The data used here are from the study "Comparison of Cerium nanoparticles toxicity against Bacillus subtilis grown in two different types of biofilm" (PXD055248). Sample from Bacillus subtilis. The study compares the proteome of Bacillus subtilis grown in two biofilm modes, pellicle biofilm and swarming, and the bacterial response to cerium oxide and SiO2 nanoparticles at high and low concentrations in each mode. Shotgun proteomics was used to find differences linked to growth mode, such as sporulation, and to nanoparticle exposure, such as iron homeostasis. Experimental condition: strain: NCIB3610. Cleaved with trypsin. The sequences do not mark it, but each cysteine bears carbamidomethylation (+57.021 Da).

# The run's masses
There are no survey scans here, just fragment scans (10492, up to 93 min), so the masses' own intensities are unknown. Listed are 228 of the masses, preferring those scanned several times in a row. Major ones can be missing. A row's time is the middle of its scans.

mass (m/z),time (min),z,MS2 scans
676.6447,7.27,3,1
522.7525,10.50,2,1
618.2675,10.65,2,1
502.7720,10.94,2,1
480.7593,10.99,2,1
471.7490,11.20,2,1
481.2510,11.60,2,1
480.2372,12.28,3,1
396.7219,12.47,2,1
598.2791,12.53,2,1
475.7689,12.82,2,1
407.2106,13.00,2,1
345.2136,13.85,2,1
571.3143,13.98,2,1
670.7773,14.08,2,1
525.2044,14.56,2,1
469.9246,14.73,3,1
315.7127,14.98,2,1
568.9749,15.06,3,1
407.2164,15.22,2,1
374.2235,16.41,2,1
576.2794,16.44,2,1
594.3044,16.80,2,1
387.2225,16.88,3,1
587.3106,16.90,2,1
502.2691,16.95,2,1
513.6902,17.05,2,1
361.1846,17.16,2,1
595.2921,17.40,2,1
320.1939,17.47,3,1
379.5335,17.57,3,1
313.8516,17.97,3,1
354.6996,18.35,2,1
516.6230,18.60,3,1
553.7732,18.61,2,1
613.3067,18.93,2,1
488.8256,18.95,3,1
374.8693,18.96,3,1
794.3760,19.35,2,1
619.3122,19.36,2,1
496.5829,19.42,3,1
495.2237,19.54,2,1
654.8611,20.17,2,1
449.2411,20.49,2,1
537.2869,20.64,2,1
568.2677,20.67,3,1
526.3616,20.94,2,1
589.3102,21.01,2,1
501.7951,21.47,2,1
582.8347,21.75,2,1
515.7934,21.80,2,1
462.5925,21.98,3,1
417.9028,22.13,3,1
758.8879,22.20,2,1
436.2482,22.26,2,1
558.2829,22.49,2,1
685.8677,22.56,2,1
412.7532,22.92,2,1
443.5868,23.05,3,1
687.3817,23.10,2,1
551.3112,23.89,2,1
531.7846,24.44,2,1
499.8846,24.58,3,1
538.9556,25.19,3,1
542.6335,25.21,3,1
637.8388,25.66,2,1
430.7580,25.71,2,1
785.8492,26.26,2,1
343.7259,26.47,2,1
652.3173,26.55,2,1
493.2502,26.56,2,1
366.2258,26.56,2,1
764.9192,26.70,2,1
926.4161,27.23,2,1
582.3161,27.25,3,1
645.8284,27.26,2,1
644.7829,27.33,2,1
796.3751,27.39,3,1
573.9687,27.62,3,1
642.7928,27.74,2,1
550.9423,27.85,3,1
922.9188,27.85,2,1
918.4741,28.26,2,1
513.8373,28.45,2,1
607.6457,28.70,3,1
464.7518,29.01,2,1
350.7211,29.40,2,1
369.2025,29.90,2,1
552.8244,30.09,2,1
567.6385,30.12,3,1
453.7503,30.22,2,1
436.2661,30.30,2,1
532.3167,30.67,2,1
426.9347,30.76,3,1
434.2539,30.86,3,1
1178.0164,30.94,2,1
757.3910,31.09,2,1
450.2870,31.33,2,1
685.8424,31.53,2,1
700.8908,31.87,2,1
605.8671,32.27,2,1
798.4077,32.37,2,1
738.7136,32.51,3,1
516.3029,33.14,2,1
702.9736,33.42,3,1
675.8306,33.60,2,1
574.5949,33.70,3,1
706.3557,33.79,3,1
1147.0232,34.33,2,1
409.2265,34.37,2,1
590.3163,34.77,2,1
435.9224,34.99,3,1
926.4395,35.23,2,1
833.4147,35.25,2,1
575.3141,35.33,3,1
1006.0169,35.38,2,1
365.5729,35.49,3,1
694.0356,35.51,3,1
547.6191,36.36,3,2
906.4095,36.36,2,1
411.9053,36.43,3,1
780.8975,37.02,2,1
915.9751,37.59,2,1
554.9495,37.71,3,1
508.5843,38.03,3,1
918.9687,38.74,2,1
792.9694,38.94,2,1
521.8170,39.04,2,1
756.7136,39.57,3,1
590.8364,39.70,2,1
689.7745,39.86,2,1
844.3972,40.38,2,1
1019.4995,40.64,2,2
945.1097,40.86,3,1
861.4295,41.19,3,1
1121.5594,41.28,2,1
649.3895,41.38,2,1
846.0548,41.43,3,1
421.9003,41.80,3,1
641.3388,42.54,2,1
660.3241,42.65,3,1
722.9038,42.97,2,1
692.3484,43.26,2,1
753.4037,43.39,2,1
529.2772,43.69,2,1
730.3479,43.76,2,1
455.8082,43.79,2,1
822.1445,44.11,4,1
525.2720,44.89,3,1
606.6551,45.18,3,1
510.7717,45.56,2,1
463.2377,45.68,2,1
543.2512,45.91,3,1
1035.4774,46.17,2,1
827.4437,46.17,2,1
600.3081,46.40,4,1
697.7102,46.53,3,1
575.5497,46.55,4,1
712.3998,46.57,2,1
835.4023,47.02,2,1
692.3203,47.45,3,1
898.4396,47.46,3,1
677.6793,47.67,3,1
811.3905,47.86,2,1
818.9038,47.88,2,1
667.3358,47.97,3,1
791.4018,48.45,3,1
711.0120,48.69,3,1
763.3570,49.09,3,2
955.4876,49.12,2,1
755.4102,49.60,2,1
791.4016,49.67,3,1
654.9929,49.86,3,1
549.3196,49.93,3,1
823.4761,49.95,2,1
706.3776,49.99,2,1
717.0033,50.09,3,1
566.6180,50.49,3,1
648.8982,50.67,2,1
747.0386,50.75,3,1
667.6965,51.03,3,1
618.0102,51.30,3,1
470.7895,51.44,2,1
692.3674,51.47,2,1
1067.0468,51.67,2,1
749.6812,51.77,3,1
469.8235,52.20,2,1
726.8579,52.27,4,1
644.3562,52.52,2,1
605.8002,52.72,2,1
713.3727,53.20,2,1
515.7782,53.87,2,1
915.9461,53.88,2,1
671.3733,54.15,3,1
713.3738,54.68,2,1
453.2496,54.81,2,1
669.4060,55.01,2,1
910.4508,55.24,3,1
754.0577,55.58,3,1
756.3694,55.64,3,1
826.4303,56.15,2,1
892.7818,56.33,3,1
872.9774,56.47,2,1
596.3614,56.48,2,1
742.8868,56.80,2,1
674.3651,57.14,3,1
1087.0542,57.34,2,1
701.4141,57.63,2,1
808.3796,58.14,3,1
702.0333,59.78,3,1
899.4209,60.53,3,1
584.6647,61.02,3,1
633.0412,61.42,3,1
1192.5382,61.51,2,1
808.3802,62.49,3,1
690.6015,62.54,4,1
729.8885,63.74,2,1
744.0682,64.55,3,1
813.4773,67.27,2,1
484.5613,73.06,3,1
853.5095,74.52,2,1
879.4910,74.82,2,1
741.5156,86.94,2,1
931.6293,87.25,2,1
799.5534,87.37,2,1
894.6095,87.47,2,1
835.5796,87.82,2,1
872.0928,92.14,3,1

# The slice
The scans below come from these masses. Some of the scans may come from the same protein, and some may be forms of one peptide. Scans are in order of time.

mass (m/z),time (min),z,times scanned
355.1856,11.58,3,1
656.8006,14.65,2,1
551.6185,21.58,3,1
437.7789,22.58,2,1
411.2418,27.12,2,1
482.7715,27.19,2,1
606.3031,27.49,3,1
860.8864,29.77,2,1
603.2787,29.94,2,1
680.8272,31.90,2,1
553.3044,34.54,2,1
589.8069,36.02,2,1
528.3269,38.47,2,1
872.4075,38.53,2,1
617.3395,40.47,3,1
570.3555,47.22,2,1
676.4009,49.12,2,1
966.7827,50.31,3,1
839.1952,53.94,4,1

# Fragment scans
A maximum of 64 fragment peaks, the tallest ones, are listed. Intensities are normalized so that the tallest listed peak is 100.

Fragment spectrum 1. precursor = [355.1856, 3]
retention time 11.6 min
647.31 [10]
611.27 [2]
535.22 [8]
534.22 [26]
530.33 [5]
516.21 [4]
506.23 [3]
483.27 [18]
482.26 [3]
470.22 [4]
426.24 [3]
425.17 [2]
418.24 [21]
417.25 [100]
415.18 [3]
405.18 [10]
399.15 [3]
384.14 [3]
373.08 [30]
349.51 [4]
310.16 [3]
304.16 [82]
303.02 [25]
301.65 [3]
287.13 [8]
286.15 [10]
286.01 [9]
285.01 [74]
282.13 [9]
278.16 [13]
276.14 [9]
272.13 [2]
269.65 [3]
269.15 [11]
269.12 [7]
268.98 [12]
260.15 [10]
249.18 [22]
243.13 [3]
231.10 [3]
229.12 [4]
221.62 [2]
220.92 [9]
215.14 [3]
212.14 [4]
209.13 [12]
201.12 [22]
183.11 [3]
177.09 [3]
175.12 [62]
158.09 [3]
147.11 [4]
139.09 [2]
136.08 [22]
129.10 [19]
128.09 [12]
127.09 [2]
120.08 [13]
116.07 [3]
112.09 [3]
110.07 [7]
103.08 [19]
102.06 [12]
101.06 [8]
Proposed sequence: M[Oxidation]KEEIIER
Certainty: very strong, 99%
Peak labels:
- y1, 175.12
- y2, 304.16
- y3, 417.25
- y3 2+, 209.13
- y4, 530.33
- b2, 276.14
- b3, 405.18
- b4, 534.22
- b5, 647.31
- y1-NH3, 158.09
- y2-H2O, 286.15
- y2-NH3, 287.13
- b2-CH4SO, 212.14
- b4-CH4SO, 470.22
- b4-H2O, 516.21
- a4, 506.23
- precursor-NH3 3+, 349.51
- internal EI-CO, 215.14
- internal EI, 243.13
- imm E, 102.06
- imm R-NH3, 112.09

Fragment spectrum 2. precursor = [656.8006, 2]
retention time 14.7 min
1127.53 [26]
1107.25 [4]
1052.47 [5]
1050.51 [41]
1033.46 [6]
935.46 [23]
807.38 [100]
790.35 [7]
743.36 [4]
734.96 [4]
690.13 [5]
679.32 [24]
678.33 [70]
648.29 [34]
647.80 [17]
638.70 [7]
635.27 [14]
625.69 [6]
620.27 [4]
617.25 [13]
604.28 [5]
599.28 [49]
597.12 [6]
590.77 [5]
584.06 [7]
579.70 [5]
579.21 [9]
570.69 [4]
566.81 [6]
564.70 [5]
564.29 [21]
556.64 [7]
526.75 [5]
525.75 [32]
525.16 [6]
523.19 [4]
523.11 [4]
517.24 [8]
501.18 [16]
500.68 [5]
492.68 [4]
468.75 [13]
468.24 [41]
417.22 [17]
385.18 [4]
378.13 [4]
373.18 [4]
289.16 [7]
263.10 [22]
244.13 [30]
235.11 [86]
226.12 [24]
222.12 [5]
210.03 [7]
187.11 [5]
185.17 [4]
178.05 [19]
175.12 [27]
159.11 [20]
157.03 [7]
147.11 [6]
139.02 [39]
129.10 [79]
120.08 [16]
Proposed sequence: DFDKENFQNR
Certainty: very strong, 99%
Peak labels:
- y1, 175.12
- y2, 289.16
- y3, 417.22
- y4, 564.29
- y5, 678.33
- y6, 807.38
- y7, 935.46
- y7 2+, 468.24
- y8, 1050.51
- y8 2+, 525.75
- y9 2+, 599.28
- b2, 263.10
- b3, 378.13
- b5, 635.27
- y6-NH3, 790.35
- y8-NH3, 1033.46
- y8-NH3 2+, 517.24
- y9-NH3 2+, 590.77
- b5-H2O, 617.25
- a2, 235.11
- precursor-H2O 2+, 647.80
- precursor-NH3 2+, 648.29
- imm F, 120.08

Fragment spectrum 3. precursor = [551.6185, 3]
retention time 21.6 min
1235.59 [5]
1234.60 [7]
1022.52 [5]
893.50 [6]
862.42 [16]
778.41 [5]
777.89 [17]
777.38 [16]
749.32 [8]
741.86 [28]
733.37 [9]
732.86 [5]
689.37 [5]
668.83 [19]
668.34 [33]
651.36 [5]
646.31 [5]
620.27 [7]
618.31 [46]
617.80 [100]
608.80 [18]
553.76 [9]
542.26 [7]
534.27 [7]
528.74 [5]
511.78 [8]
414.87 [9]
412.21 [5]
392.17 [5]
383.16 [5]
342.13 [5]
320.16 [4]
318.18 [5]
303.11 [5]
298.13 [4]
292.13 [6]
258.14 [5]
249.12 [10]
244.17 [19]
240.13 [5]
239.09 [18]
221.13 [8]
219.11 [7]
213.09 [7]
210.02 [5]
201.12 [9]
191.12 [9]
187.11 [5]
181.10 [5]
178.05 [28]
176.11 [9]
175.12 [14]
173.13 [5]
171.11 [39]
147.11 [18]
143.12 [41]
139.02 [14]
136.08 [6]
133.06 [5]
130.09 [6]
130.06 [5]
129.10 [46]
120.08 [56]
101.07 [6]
Proposed sequence: VAFTPDEEIGRGPHK
Certainty: very strong, 99%
Peak labels:
- y1, 147.11
- y3 2+, 191.12
- y6, 651.36
- y8, 893.50
- y9, 1022.52
- y9 2+, 511.78
- y11, 1234.60
- y11 2+, 617.80
- y12 2+, 668.34
- y13 2+, 741.86
- y14 2+, 777.38
- b2, 171.11
- b3, 318.18
- y1-H2O, 129.10
- y1-NH3, 130.09
- y11-H2O 2+, 608.80
- y13-H2O 2+, 732.86
- y13-NH3 2+, 733.37
- a2, 143.12
- internal PD, 213.09
- internal FT-CO, 221.13
- internal FT, 249.12
- internal AFT, 320.16
- imm F, 120.08

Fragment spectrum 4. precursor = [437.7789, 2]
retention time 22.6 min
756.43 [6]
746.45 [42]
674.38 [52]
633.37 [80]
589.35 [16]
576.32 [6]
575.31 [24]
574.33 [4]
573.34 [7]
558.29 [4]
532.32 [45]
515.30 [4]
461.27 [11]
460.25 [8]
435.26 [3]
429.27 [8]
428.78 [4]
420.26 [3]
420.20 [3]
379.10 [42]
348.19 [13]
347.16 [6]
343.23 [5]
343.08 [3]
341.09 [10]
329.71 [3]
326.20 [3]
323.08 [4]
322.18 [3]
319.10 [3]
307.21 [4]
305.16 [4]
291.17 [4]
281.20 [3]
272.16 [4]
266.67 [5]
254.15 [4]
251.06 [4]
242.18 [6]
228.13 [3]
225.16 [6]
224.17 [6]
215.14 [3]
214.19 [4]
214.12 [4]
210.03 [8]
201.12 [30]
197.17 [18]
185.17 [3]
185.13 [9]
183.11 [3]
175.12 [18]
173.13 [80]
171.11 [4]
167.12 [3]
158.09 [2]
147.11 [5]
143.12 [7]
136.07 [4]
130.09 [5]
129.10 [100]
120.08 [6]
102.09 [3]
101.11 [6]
Proposed sequence: KITPIFR
Certainty: very strong, 99%
Peak labels:
- y1, 175.12
- y2, 322.18
- y3, 435.26
- y4, 532.32
- y4 2+, 266.67
- y5, 633.37
- y6, 746.45
- b2, 242.18
- b3, 343.23
- y1-NH3, 158.09
- y2-NH3, 305.16
- y4-NH3, 515.30
- b2-H2O, 224.17
- b2-NH3, 225.16
- b3-NH3, 326.20
- a1, 101.11
- a2, 214.19
- precursor-H2O 2+, 428.78
- precursor-NH3 2+, 429.27
- imm F, 120.08

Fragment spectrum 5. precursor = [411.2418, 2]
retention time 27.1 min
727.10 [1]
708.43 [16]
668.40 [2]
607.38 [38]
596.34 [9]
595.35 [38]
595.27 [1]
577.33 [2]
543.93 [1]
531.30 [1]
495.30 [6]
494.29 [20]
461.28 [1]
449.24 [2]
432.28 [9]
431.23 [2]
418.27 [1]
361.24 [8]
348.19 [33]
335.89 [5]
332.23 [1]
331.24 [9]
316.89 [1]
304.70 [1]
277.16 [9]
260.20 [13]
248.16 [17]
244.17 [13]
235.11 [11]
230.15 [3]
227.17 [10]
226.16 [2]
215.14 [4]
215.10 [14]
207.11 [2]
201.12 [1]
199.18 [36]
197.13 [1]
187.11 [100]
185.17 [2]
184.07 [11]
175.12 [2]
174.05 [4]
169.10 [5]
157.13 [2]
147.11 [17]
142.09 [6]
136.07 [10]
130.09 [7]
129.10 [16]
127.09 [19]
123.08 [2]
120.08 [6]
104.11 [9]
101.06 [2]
Proposed sequence: DVIYAIK
Certainty: very strong, 98%
Peak labels:
- y1, 147.11
- y2, 260.20
- y3, 331.24
- y4, 494.29
- y5, 607.38
- b2, 215.10
- y1-H2O, 129.10
- y1-NH3, 130.09
- a2, 187.11
- internal YA-CO, 207.11
- internal YA, 235.11
- internal IY, 277.16
- internal IYA, 348.19
- internal IYAI, 461.28
- imm Y, 136.07

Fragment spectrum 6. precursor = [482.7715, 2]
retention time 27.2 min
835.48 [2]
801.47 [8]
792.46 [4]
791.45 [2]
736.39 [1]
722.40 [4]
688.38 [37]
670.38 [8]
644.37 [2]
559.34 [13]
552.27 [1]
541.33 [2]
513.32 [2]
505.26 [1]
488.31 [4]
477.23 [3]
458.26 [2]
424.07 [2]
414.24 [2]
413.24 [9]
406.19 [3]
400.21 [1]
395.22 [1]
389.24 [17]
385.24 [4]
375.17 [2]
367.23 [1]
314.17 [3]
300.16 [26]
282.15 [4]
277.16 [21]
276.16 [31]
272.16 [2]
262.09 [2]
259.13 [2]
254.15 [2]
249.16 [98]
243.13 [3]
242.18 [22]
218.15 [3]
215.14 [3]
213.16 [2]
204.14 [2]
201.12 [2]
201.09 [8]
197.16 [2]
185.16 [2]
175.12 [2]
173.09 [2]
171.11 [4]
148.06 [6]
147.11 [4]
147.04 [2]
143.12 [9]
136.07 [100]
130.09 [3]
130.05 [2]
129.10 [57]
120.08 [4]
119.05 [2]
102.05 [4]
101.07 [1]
Proposed sequence: YIEAVLKE
Certainty: very strong, 99%
Peak labels:
- y1, 148.06
- y2, 276.16
- y3, 389.24
- y4, 488.31
- y5, 559.34
- y6, 688.38
- y7, 801.47
- b2, 277.16
- b3, 406.19
- b4, 477.23
- y1-H2O, 130.05
- y2-NH3, 259.13
- y5-H2O, 541.33
- y6-H2O, 670.38
- a2, 249.16
- internal AV-CO, 143.12
- internal AV, 171.11
- internal EA-CO, 173.09
- internal VL-CO, 185.16
- internal EA, 201.09
- internal VL, 213.16
- internal IE-CO, 215.14
- internal LK, 242.18
- internal IE, 243.13
- internal EAV-H2O, 282.15
- internal EAV, 300.16
- internal IEA, 314.17
- internal IEAV, 413.24
- imm E, 102.05
- imm Y, 136.07

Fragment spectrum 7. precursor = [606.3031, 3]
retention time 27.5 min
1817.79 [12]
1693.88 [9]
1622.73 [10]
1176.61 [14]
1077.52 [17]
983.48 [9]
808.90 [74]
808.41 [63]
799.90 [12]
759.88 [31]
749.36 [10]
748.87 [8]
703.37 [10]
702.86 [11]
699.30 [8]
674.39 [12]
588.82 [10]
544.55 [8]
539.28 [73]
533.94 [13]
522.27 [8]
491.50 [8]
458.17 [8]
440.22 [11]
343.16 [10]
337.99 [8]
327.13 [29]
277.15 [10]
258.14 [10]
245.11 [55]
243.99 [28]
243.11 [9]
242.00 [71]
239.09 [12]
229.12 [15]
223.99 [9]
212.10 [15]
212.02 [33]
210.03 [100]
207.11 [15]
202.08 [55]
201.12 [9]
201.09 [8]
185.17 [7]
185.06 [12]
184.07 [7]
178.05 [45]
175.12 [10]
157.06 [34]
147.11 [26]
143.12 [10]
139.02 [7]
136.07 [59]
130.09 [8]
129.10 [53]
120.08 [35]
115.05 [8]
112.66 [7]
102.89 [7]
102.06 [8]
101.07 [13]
Proposed sequence: SNPNDLVTNIDKETEK
Certainty: strong, 90%
Peak labels:
- y1, 147.11
- y6, 749.36
- y9, 1077.52
- y9 2+, 539.28
- y10, 1176.61
- y10 2+, 588.82
- y12 2+, 702.86
- y13 2+, 759.88
- y14 2+, 808.41
- b2, 202.08
- y1-H2O, 129.10
- y1-NH3, 130.09
- y2-H2O, 258.14
- y4-NH3 2+, 245.11
- y14-NH3 2+, 799.90
- b2-H2O, 184.07
- b2-NH3, 185.06
- internal PND, 327.13
- internal NDL, 343.16
- imm E, 102.06
- y14 2+ M+1, 808.90

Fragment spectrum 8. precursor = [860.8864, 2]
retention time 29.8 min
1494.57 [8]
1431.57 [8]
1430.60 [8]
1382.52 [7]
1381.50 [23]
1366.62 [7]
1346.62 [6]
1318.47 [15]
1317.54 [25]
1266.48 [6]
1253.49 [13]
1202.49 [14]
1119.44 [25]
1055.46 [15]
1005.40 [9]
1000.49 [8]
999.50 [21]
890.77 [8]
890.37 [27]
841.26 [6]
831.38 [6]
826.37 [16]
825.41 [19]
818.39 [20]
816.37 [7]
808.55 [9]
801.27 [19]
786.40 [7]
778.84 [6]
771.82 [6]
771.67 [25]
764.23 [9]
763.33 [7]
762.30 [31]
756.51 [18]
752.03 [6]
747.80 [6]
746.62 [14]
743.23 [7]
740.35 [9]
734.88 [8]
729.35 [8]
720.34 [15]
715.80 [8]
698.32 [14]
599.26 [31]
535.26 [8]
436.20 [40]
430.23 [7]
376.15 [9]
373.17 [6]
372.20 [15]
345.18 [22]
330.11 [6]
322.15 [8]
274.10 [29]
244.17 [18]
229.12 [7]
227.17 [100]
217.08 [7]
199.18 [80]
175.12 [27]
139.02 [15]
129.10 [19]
Proposed sequence: ILLDM[Oxidation]NDQYYNM[Oxidation]R
Certainty: very strong, 99%
Peak labels:
- y1, 175.12
- y2, 322.15
- y3, 436.20
- y4, 599.26
- y5, 762.30
- y6, 890.37
- y7, 1005.40
- y8, 1119.44
- y9, 1266.48
- y10, 1381.50
- y11, 1494.57
- y11 2+, 747.80
- b2, 227.17
- b7, 831.38
- y5-CH4SO, 698.32
- y6-CH4SO, 826.37
- y9-CH4SO, 1202.49
- y11-CH4SO 2+, 715.80
- a2, 199.18

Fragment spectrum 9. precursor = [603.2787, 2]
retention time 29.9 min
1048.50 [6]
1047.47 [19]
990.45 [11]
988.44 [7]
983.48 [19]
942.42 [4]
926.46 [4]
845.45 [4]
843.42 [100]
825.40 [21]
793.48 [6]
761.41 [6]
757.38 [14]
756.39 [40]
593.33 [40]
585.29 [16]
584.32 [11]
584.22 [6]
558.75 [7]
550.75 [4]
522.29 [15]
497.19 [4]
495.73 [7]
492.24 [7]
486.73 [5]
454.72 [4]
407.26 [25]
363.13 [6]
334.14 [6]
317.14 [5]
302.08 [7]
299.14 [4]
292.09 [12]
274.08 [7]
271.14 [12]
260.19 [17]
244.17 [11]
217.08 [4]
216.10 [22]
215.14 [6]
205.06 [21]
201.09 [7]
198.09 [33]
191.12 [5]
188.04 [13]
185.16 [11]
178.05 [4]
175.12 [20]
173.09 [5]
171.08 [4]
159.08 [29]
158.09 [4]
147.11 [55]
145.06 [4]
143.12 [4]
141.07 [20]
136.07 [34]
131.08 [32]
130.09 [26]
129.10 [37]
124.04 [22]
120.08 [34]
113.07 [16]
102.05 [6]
Proposed sequence: ASGM[Oxidation]SYADFIK
Certainty: very strong, 99%
Peak labels:
- y1, 147.11
- y2, 260.19
- y3, 407.26
- y4, 522.29
- y5, 593.33
- y6, 756.39
- y7, 843.42
- y8, 990.45
- y8 2+, 495.73
- y9, 1047.47
- b2, 159.08
- b3, 216.10
- b4, 363.13
- y1-H2O, 129.10
- y1-NH3, 130.09
- y7-H2O, 825.40
- y8-CH4SO, 926.46
- y8-H2O 2+, 486.73
- y9-CH4SO, 983.48
- y10-H2O 2+, 558.75
- b2-H2O, 141.07
- b3-H2O, 198.09
- a2, 131.08
- internal SG, 145.06
- internal GM[Oxidation], 205.06
- internal SGM[Oxidation]-H2O, 274.08
- internal SGM[Oxidation], 292.09
- internal ADF, 334.14
- imm F, 120.08
- imm Y, 136.07

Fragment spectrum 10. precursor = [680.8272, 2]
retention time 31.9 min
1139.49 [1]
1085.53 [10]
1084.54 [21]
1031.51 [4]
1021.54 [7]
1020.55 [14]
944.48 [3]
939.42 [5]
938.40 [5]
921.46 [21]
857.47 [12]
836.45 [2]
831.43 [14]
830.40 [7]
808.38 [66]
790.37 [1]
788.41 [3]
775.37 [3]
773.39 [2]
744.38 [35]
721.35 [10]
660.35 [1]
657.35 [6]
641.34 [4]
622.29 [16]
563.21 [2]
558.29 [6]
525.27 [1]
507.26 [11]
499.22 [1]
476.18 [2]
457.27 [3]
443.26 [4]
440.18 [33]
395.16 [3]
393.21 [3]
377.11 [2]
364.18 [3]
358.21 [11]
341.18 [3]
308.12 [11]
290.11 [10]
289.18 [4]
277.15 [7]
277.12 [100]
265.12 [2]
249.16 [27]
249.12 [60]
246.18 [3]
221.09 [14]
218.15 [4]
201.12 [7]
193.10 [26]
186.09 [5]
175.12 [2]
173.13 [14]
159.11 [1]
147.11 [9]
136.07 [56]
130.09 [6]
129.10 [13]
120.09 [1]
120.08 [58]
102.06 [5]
Proposed sequence: FEYISVDNM[Oxidation]VK
Certainty: very strong, 99%
Peak labels:
- y1, 147.11
- y2, 246.18
- y3, 393.21
- y4, 507.26
- y5, 622.29
- y6, 721.35
- y7, 808.38
- y8, 921.46
- y9, 1084.54
- b2, 277.12
- b3, 440.18
- y1-H2O, 129.10
- y1-NH3, 130.09
- y7-CH4SO, 744.38
- y7-H2O, 790.37
- y8-CH4SO, 857.47
- a2, 249.12
- internal IS-CO, 173.13
- internal IS, 201.12
- internal YI-CO, 249.16
- internal YI, 277.15
- internal YIS, 364.18
- internal DNM[Oxidation], 377.11
- internal VDNM[Oxidation], 476.18
- imm E, 102.06
- imm F, 120.08
- imm Y, 136.07

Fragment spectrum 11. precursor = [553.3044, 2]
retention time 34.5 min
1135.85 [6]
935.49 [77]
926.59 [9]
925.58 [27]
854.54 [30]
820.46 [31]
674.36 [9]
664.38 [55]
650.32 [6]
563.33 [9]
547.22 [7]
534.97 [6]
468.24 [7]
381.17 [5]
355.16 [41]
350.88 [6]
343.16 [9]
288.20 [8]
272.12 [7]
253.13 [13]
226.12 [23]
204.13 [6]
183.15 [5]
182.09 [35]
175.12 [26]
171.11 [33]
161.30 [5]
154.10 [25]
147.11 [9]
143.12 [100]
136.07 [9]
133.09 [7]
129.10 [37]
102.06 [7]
Proposed sequence: AVDGVTFQIR
Certainty: very strong, 99%
Peak labels:
- y1, 175.12
- y2, 288.20
- y4, 563.33
- y5, 664.38
- y7, 820.46
- y8, 935.49
- y8 2+, 468.24
- b2, 171.11
- b4, 343.16
- a2, 143.12
- internal VDG, 272.12

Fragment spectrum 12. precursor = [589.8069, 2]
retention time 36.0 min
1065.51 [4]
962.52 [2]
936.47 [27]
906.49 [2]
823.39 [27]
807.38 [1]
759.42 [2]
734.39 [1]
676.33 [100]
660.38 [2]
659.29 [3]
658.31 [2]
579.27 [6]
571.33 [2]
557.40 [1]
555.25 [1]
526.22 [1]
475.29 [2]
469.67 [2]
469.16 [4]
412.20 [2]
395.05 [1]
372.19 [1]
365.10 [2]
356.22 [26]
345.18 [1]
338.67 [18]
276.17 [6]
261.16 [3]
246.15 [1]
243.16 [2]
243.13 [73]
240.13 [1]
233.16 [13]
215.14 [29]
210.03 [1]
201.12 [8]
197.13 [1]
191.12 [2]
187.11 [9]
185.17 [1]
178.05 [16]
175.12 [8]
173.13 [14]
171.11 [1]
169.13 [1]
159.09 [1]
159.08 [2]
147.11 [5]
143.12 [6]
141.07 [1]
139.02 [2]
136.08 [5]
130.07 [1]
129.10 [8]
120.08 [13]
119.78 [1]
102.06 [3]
Proposed sequence: LELFPSSETR
Certainty: very strong, 99%
Peak labels:
- y1, 175.12
- y2, 276.17
- y5, 579.27
- y6, 676.33
- y6 2+, 338.67
- y7, 823.39
- y7 2+, 412.20
- y8, 936.47
- y9, 1065.51
- b2, 243.13
- b3, 356.22
- y6-H2O, 658.31
- y6-NH3, 659.29
- a2, 215.14
- internal LF-CO, 233.16
- internal LF, 261.16
- imm E, 102.06
- imm F, 120.08

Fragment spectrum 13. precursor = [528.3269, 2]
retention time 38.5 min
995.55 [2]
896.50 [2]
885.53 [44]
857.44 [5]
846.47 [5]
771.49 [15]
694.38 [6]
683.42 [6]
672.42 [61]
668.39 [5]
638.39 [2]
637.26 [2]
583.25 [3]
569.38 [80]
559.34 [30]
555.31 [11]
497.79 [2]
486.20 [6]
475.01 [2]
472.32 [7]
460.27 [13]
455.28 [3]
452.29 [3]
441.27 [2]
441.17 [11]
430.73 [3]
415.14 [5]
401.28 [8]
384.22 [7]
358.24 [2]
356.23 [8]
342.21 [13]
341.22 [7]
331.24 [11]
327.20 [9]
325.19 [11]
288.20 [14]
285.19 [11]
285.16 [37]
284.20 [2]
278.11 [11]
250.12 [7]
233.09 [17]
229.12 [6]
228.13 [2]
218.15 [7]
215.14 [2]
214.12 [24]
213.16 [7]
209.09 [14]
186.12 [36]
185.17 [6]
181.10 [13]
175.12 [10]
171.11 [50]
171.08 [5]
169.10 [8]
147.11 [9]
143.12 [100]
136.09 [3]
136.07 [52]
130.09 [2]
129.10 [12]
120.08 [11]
Proposed sequence: AVNVIVEIAK
Certainty: very strong, 99%
Peak labels:
- y1, 147.11
- y2, 218.15
- y3, 331.24
- y4, 460.27
- y5, 559.34
- y6, 672.42
- y7, 771.49
- y8, 885.53
- b2, 171.11
- b3, 285.16
- b4, 384.22
- y1-H2O, 129.10
- y1-NH3, 130.09
- a2, 143.12
- a4, 356.23
- internal VI-CO, 185.17
- internal VN-CO, 186.12
- internal VI, 213.16
- internal VN, 214.12
- internal VE, 229.12
- internal NVI, 327.20
- internal VIVE, 441.27
- internal IVEI, 455.28

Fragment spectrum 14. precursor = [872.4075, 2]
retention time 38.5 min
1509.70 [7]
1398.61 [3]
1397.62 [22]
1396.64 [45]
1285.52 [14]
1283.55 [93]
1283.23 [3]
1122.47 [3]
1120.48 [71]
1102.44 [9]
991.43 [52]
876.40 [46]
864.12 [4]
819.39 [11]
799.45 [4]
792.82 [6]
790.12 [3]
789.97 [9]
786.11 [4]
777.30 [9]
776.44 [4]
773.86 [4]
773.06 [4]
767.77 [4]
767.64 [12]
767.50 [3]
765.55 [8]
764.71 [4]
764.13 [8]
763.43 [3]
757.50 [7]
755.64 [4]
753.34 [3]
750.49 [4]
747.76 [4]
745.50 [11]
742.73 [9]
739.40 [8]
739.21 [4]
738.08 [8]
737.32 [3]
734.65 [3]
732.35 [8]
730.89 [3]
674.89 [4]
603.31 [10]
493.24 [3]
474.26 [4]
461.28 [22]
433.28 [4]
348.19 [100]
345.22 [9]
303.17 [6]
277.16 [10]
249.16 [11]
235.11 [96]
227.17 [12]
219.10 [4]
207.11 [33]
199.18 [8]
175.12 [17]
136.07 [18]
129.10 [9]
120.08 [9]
Proposed sequence: SFILYEDGSEEEAVR
Certainty: very strong, 99%
Peak labels:
- y1, 175.12
- y3, 345.22
- y4, 474.26
- y5, 603.31
- y6, 732.35
- y7, 819.39
- y8, 876.40
- y9, 991.43
- y10, 1120.48
- y11, 1283.55
- y12, 1396.64
- y13, 1509.70
- b2, 235.11
- b3, 348.19
- b4, 461.28
- a2, 207.11
- a4, 433.28
- internal IL-CO, 199.18
- internal IL, 227.17
- internal LY-CO, 249.16
- internal LY, 277.16
- imm F, 120.08
- imm Y, 136.07

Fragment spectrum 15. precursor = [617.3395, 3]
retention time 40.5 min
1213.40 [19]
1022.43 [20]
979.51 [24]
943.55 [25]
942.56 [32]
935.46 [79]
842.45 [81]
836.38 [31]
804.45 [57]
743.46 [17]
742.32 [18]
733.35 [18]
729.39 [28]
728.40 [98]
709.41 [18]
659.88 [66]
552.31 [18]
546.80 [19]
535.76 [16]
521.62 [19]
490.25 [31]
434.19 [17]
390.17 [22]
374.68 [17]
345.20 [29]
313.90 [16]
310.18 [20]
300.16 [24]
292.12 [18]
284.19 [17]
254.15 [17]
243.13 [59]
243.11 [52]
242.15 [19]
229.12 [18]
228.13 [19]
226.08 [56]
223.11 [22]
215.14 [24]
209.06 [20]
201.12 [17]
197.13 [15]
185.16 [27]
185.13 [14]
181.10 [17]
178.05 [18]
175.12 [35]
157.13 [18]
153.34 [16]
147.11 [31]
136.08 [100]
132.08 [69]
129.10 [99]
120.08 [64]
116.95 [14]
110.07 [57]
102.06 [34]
Proposed sequence: unidentified

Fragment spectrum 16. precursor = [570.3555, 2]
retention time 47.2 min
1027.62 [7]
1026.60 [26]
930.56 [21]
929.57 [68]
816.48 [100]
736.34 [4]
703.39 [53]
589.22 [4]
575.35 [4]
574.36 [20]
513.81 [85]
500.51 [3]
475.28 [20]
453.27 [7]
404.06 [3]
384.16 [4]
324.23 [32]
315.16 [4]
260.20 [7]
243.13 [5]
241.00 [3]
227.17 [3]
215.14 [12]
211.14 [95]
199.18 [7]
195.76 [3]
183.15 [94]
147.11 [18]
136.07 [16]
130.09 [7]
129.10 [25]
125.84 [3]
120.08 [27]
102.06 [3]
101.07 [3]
Proposed sequence: LPLLEVSQLK
Certainty: very strong, 99%
Peak labels:
- y1, 147.11
- y2, 260.20
- y4, 475.28
- y5, 574.36
- y6, 703.39
- y7, 816.48
- y8, 929.57
- y9 2+, 513.81
- b2, 211.14
- b3, 324.23
- y1-H2O, 129.10
- y1-NH3, 130.09
- a2, 183.15
- internal LL-CO, 199.18
- internal LE-CO, 215.14
- internal LL, 227.17
- internal LE, 243.13
- internal VSQ, 315.16
- internal PLLE, 453.27
- imm Q, 101.07
- imm E, 102.06

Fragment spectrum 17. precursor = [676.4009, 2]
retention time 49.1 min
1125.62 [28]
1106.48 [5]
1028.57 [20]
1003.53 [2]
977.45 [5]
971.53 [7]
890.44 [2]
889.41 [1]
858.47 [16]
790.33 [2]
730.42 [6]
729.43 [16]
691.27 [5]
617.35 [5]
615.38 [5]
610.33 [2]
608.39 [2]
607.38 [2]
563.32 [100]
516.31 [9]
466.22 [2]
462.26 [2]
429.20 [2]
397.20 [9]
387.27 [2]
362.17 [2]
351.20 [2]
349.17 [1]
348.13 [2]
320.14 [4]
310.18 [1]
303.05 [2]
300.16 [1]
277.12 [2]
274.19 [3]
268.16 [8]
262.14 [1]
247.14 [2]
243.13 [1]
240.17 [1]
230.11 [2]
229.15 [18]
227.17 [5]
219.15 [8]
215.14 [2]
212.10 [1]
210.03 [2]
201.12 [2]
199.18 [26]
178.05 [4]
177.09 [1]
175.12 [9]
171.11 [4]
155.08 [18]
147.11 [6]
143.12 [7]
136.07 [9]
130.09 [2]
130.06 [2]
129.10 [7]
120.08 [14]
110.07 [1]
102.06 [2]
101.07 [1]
Proposed sequence: LIPGLENVEIVR
Certainty: very strong, 99%
Peak labels:
- y1, 175.12
- y2, 274.19
- y3, 387.27
- y4, 516.31
- y5, 615.38
- y6, 729.43
- y7, 858.47
- y8, 971.53
- y9, 1028.57
- y10, 1125.62
- y10 2+, 563.32
- b2, 227.17
- a2, 199.18
- internal GL-CO, 143.12
- internal PG, 155.08
- internal GL, 171.11
- internal LE-CO, 215.14
- internal LE, 243.13
- internal IPG, 268.16
- internal GLE, 300.16
- internal PGLE, 397.20
- imm E, 102.06

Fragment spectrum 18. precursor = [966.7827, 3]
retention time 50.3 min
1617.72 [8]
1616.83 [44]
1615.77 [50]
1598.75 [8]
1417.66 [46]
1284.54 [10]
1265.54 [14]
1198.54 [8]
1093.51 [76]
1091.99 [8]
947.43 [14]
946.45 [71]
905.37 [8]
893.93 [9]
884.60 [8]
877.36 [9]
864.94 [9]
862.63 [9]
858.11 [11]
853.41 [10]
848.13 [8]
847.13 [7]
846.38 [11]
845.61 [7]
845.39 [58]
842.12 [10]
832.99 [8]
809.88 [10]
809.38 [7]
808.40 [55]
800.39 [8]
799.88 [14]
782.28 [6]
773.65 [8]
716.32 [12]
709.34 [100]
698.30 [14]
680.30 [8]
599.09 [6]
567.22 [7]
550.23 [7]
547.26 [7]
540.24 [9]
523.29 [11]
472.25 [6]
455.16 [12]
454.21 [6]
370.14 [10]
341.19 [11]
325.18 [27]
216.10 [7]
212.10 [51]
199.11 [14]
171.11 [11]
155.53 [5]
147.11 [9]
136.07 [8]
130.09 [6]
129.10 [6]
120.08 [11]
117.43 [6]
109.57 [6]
Proposed sequence: GGTDGSQLSYM[Oxidation]GLPTPNIFTGGENFHGK
Certainty: strong, 90%
Peak labels:
- y1, 147.11
- y3, 341.19
- y8, 845.39
- y9, 946.45
- y10, 1093.51
- y10 2+, 547.26
- y13, 1417.66
- y13 2+, 709.34
- y15, 1615.77
- y15 2+, 808.40
- y16 2+, 864.94
- y20 2+, 1091.99
- b3, 216.10
- b8, 716.32
- y1-H2O, 129.10
- y1-NH3, 130.09
- y15-NH3, 1598.75
- y15-NH3 2+, 799.88
- b5-H2O, 370.14
- b8-H2O, 698.30
- b13-H2O, 1265.54
- internal GL, 171.11
- internal PT, 199.11
- internal PN, 212.10
- internal SYM[Oxidation]G, 455.16
- internal PTPNI, 523.29
- imm F, 120.08
- imm Y, 136.07

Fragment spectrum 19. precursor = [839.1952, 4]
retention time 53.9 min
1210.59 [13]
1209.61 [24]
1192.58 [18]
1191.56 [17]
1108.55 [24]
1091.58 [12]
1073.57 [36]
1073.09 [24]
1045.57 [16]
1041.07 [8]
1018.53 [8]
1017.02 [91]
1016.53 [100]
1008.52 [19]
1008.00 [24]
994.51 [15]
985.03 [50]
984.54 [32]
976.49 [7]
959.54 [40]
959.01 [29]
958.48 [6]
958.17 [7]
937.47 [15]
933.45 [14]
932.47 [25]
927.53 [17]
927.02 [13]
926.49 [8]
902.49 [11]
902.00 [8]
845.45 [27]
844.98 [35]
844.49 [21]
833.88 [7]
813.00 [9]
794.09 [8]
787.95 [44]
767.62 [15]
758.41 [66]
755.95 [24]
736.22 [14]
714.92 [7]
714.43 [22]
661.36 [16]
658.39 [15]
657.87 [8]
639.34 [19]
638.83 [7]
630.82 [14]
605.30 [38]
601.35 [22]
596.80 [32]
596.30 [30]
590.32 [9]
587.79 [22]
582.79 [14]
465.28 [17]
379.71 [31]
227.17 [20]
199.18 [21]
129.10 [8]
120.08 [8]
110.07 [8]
Proposed sequence: no confident match

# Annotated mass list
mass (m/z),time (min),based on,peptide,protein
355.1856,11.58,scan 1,M[Oxidation]KEEIIER,pepT
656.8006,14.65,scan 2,DFDKENFQNR,pepT
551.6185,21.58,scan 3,VAFTPDEEIGRGPHK,pepT
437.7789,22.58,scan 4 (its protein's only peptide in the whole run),KITPIFR,ctaA (rests on one peptide)
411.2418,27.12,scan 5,DVIYAIK,phoH
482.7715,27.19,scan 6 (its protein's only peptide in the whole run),YIEAVLKE,mrpD (rests on one peptide)
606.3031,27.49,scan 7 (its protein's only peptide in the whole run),SNPNDLVTNIDKETEK,suhB (rests on one peptide)
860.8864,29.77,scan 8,ILLDM[Oxidation]NDQYYNM[Oxidation]R,pepT
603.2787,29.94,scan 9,ASGM[Oxidation]SYADFIK,pbpE
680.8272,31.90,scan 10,FEYISVDNM[Oxidation]VK,pepT
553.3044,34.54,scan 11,AVDGVTFQIR,ykfD
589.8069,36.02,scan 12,LELFPSSETR,pbpE
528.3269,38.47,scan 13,AVNVIVEIAK,pepT
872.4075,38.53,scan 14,SFILYEDGSEEEAVR,pbpE
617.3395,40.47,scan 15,unlabelled,-
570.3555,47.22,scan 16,LPLLEVSQLK,ykfD
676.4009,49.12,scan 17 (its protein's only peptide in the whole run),LIPGLENVEIVR,trmFO (rests on one peptide)
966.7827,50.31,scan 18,GGTDGSQLSYM[Oxidation]GLPTPNIFTGGENFHGK,pepT
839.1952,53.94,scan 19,unlabelled,-

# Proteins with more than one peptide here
- Scans 1, 2, 3, 8, 10, 13 and 18: 7 peptides of Peptidase T (pepT, P55179). These scans cover residues 1-8, 170-184, 284-293, 313-325 and 356-404 of its 410 residues.
- Scans 9, 12 and 14: 3 peptides of Penicillin-binding protein 4* (pbpE, P32959). These scans cover residues 168-178, 405-414 and 435-449 of its 451 residues.
- Scans 11 and 16: 2 peptides of Putative oligopeptide transport ATP-binding protein YkfD (ykfD, C0SP98). These scans cover residues 4-13 and 26-35 of its 329 residues.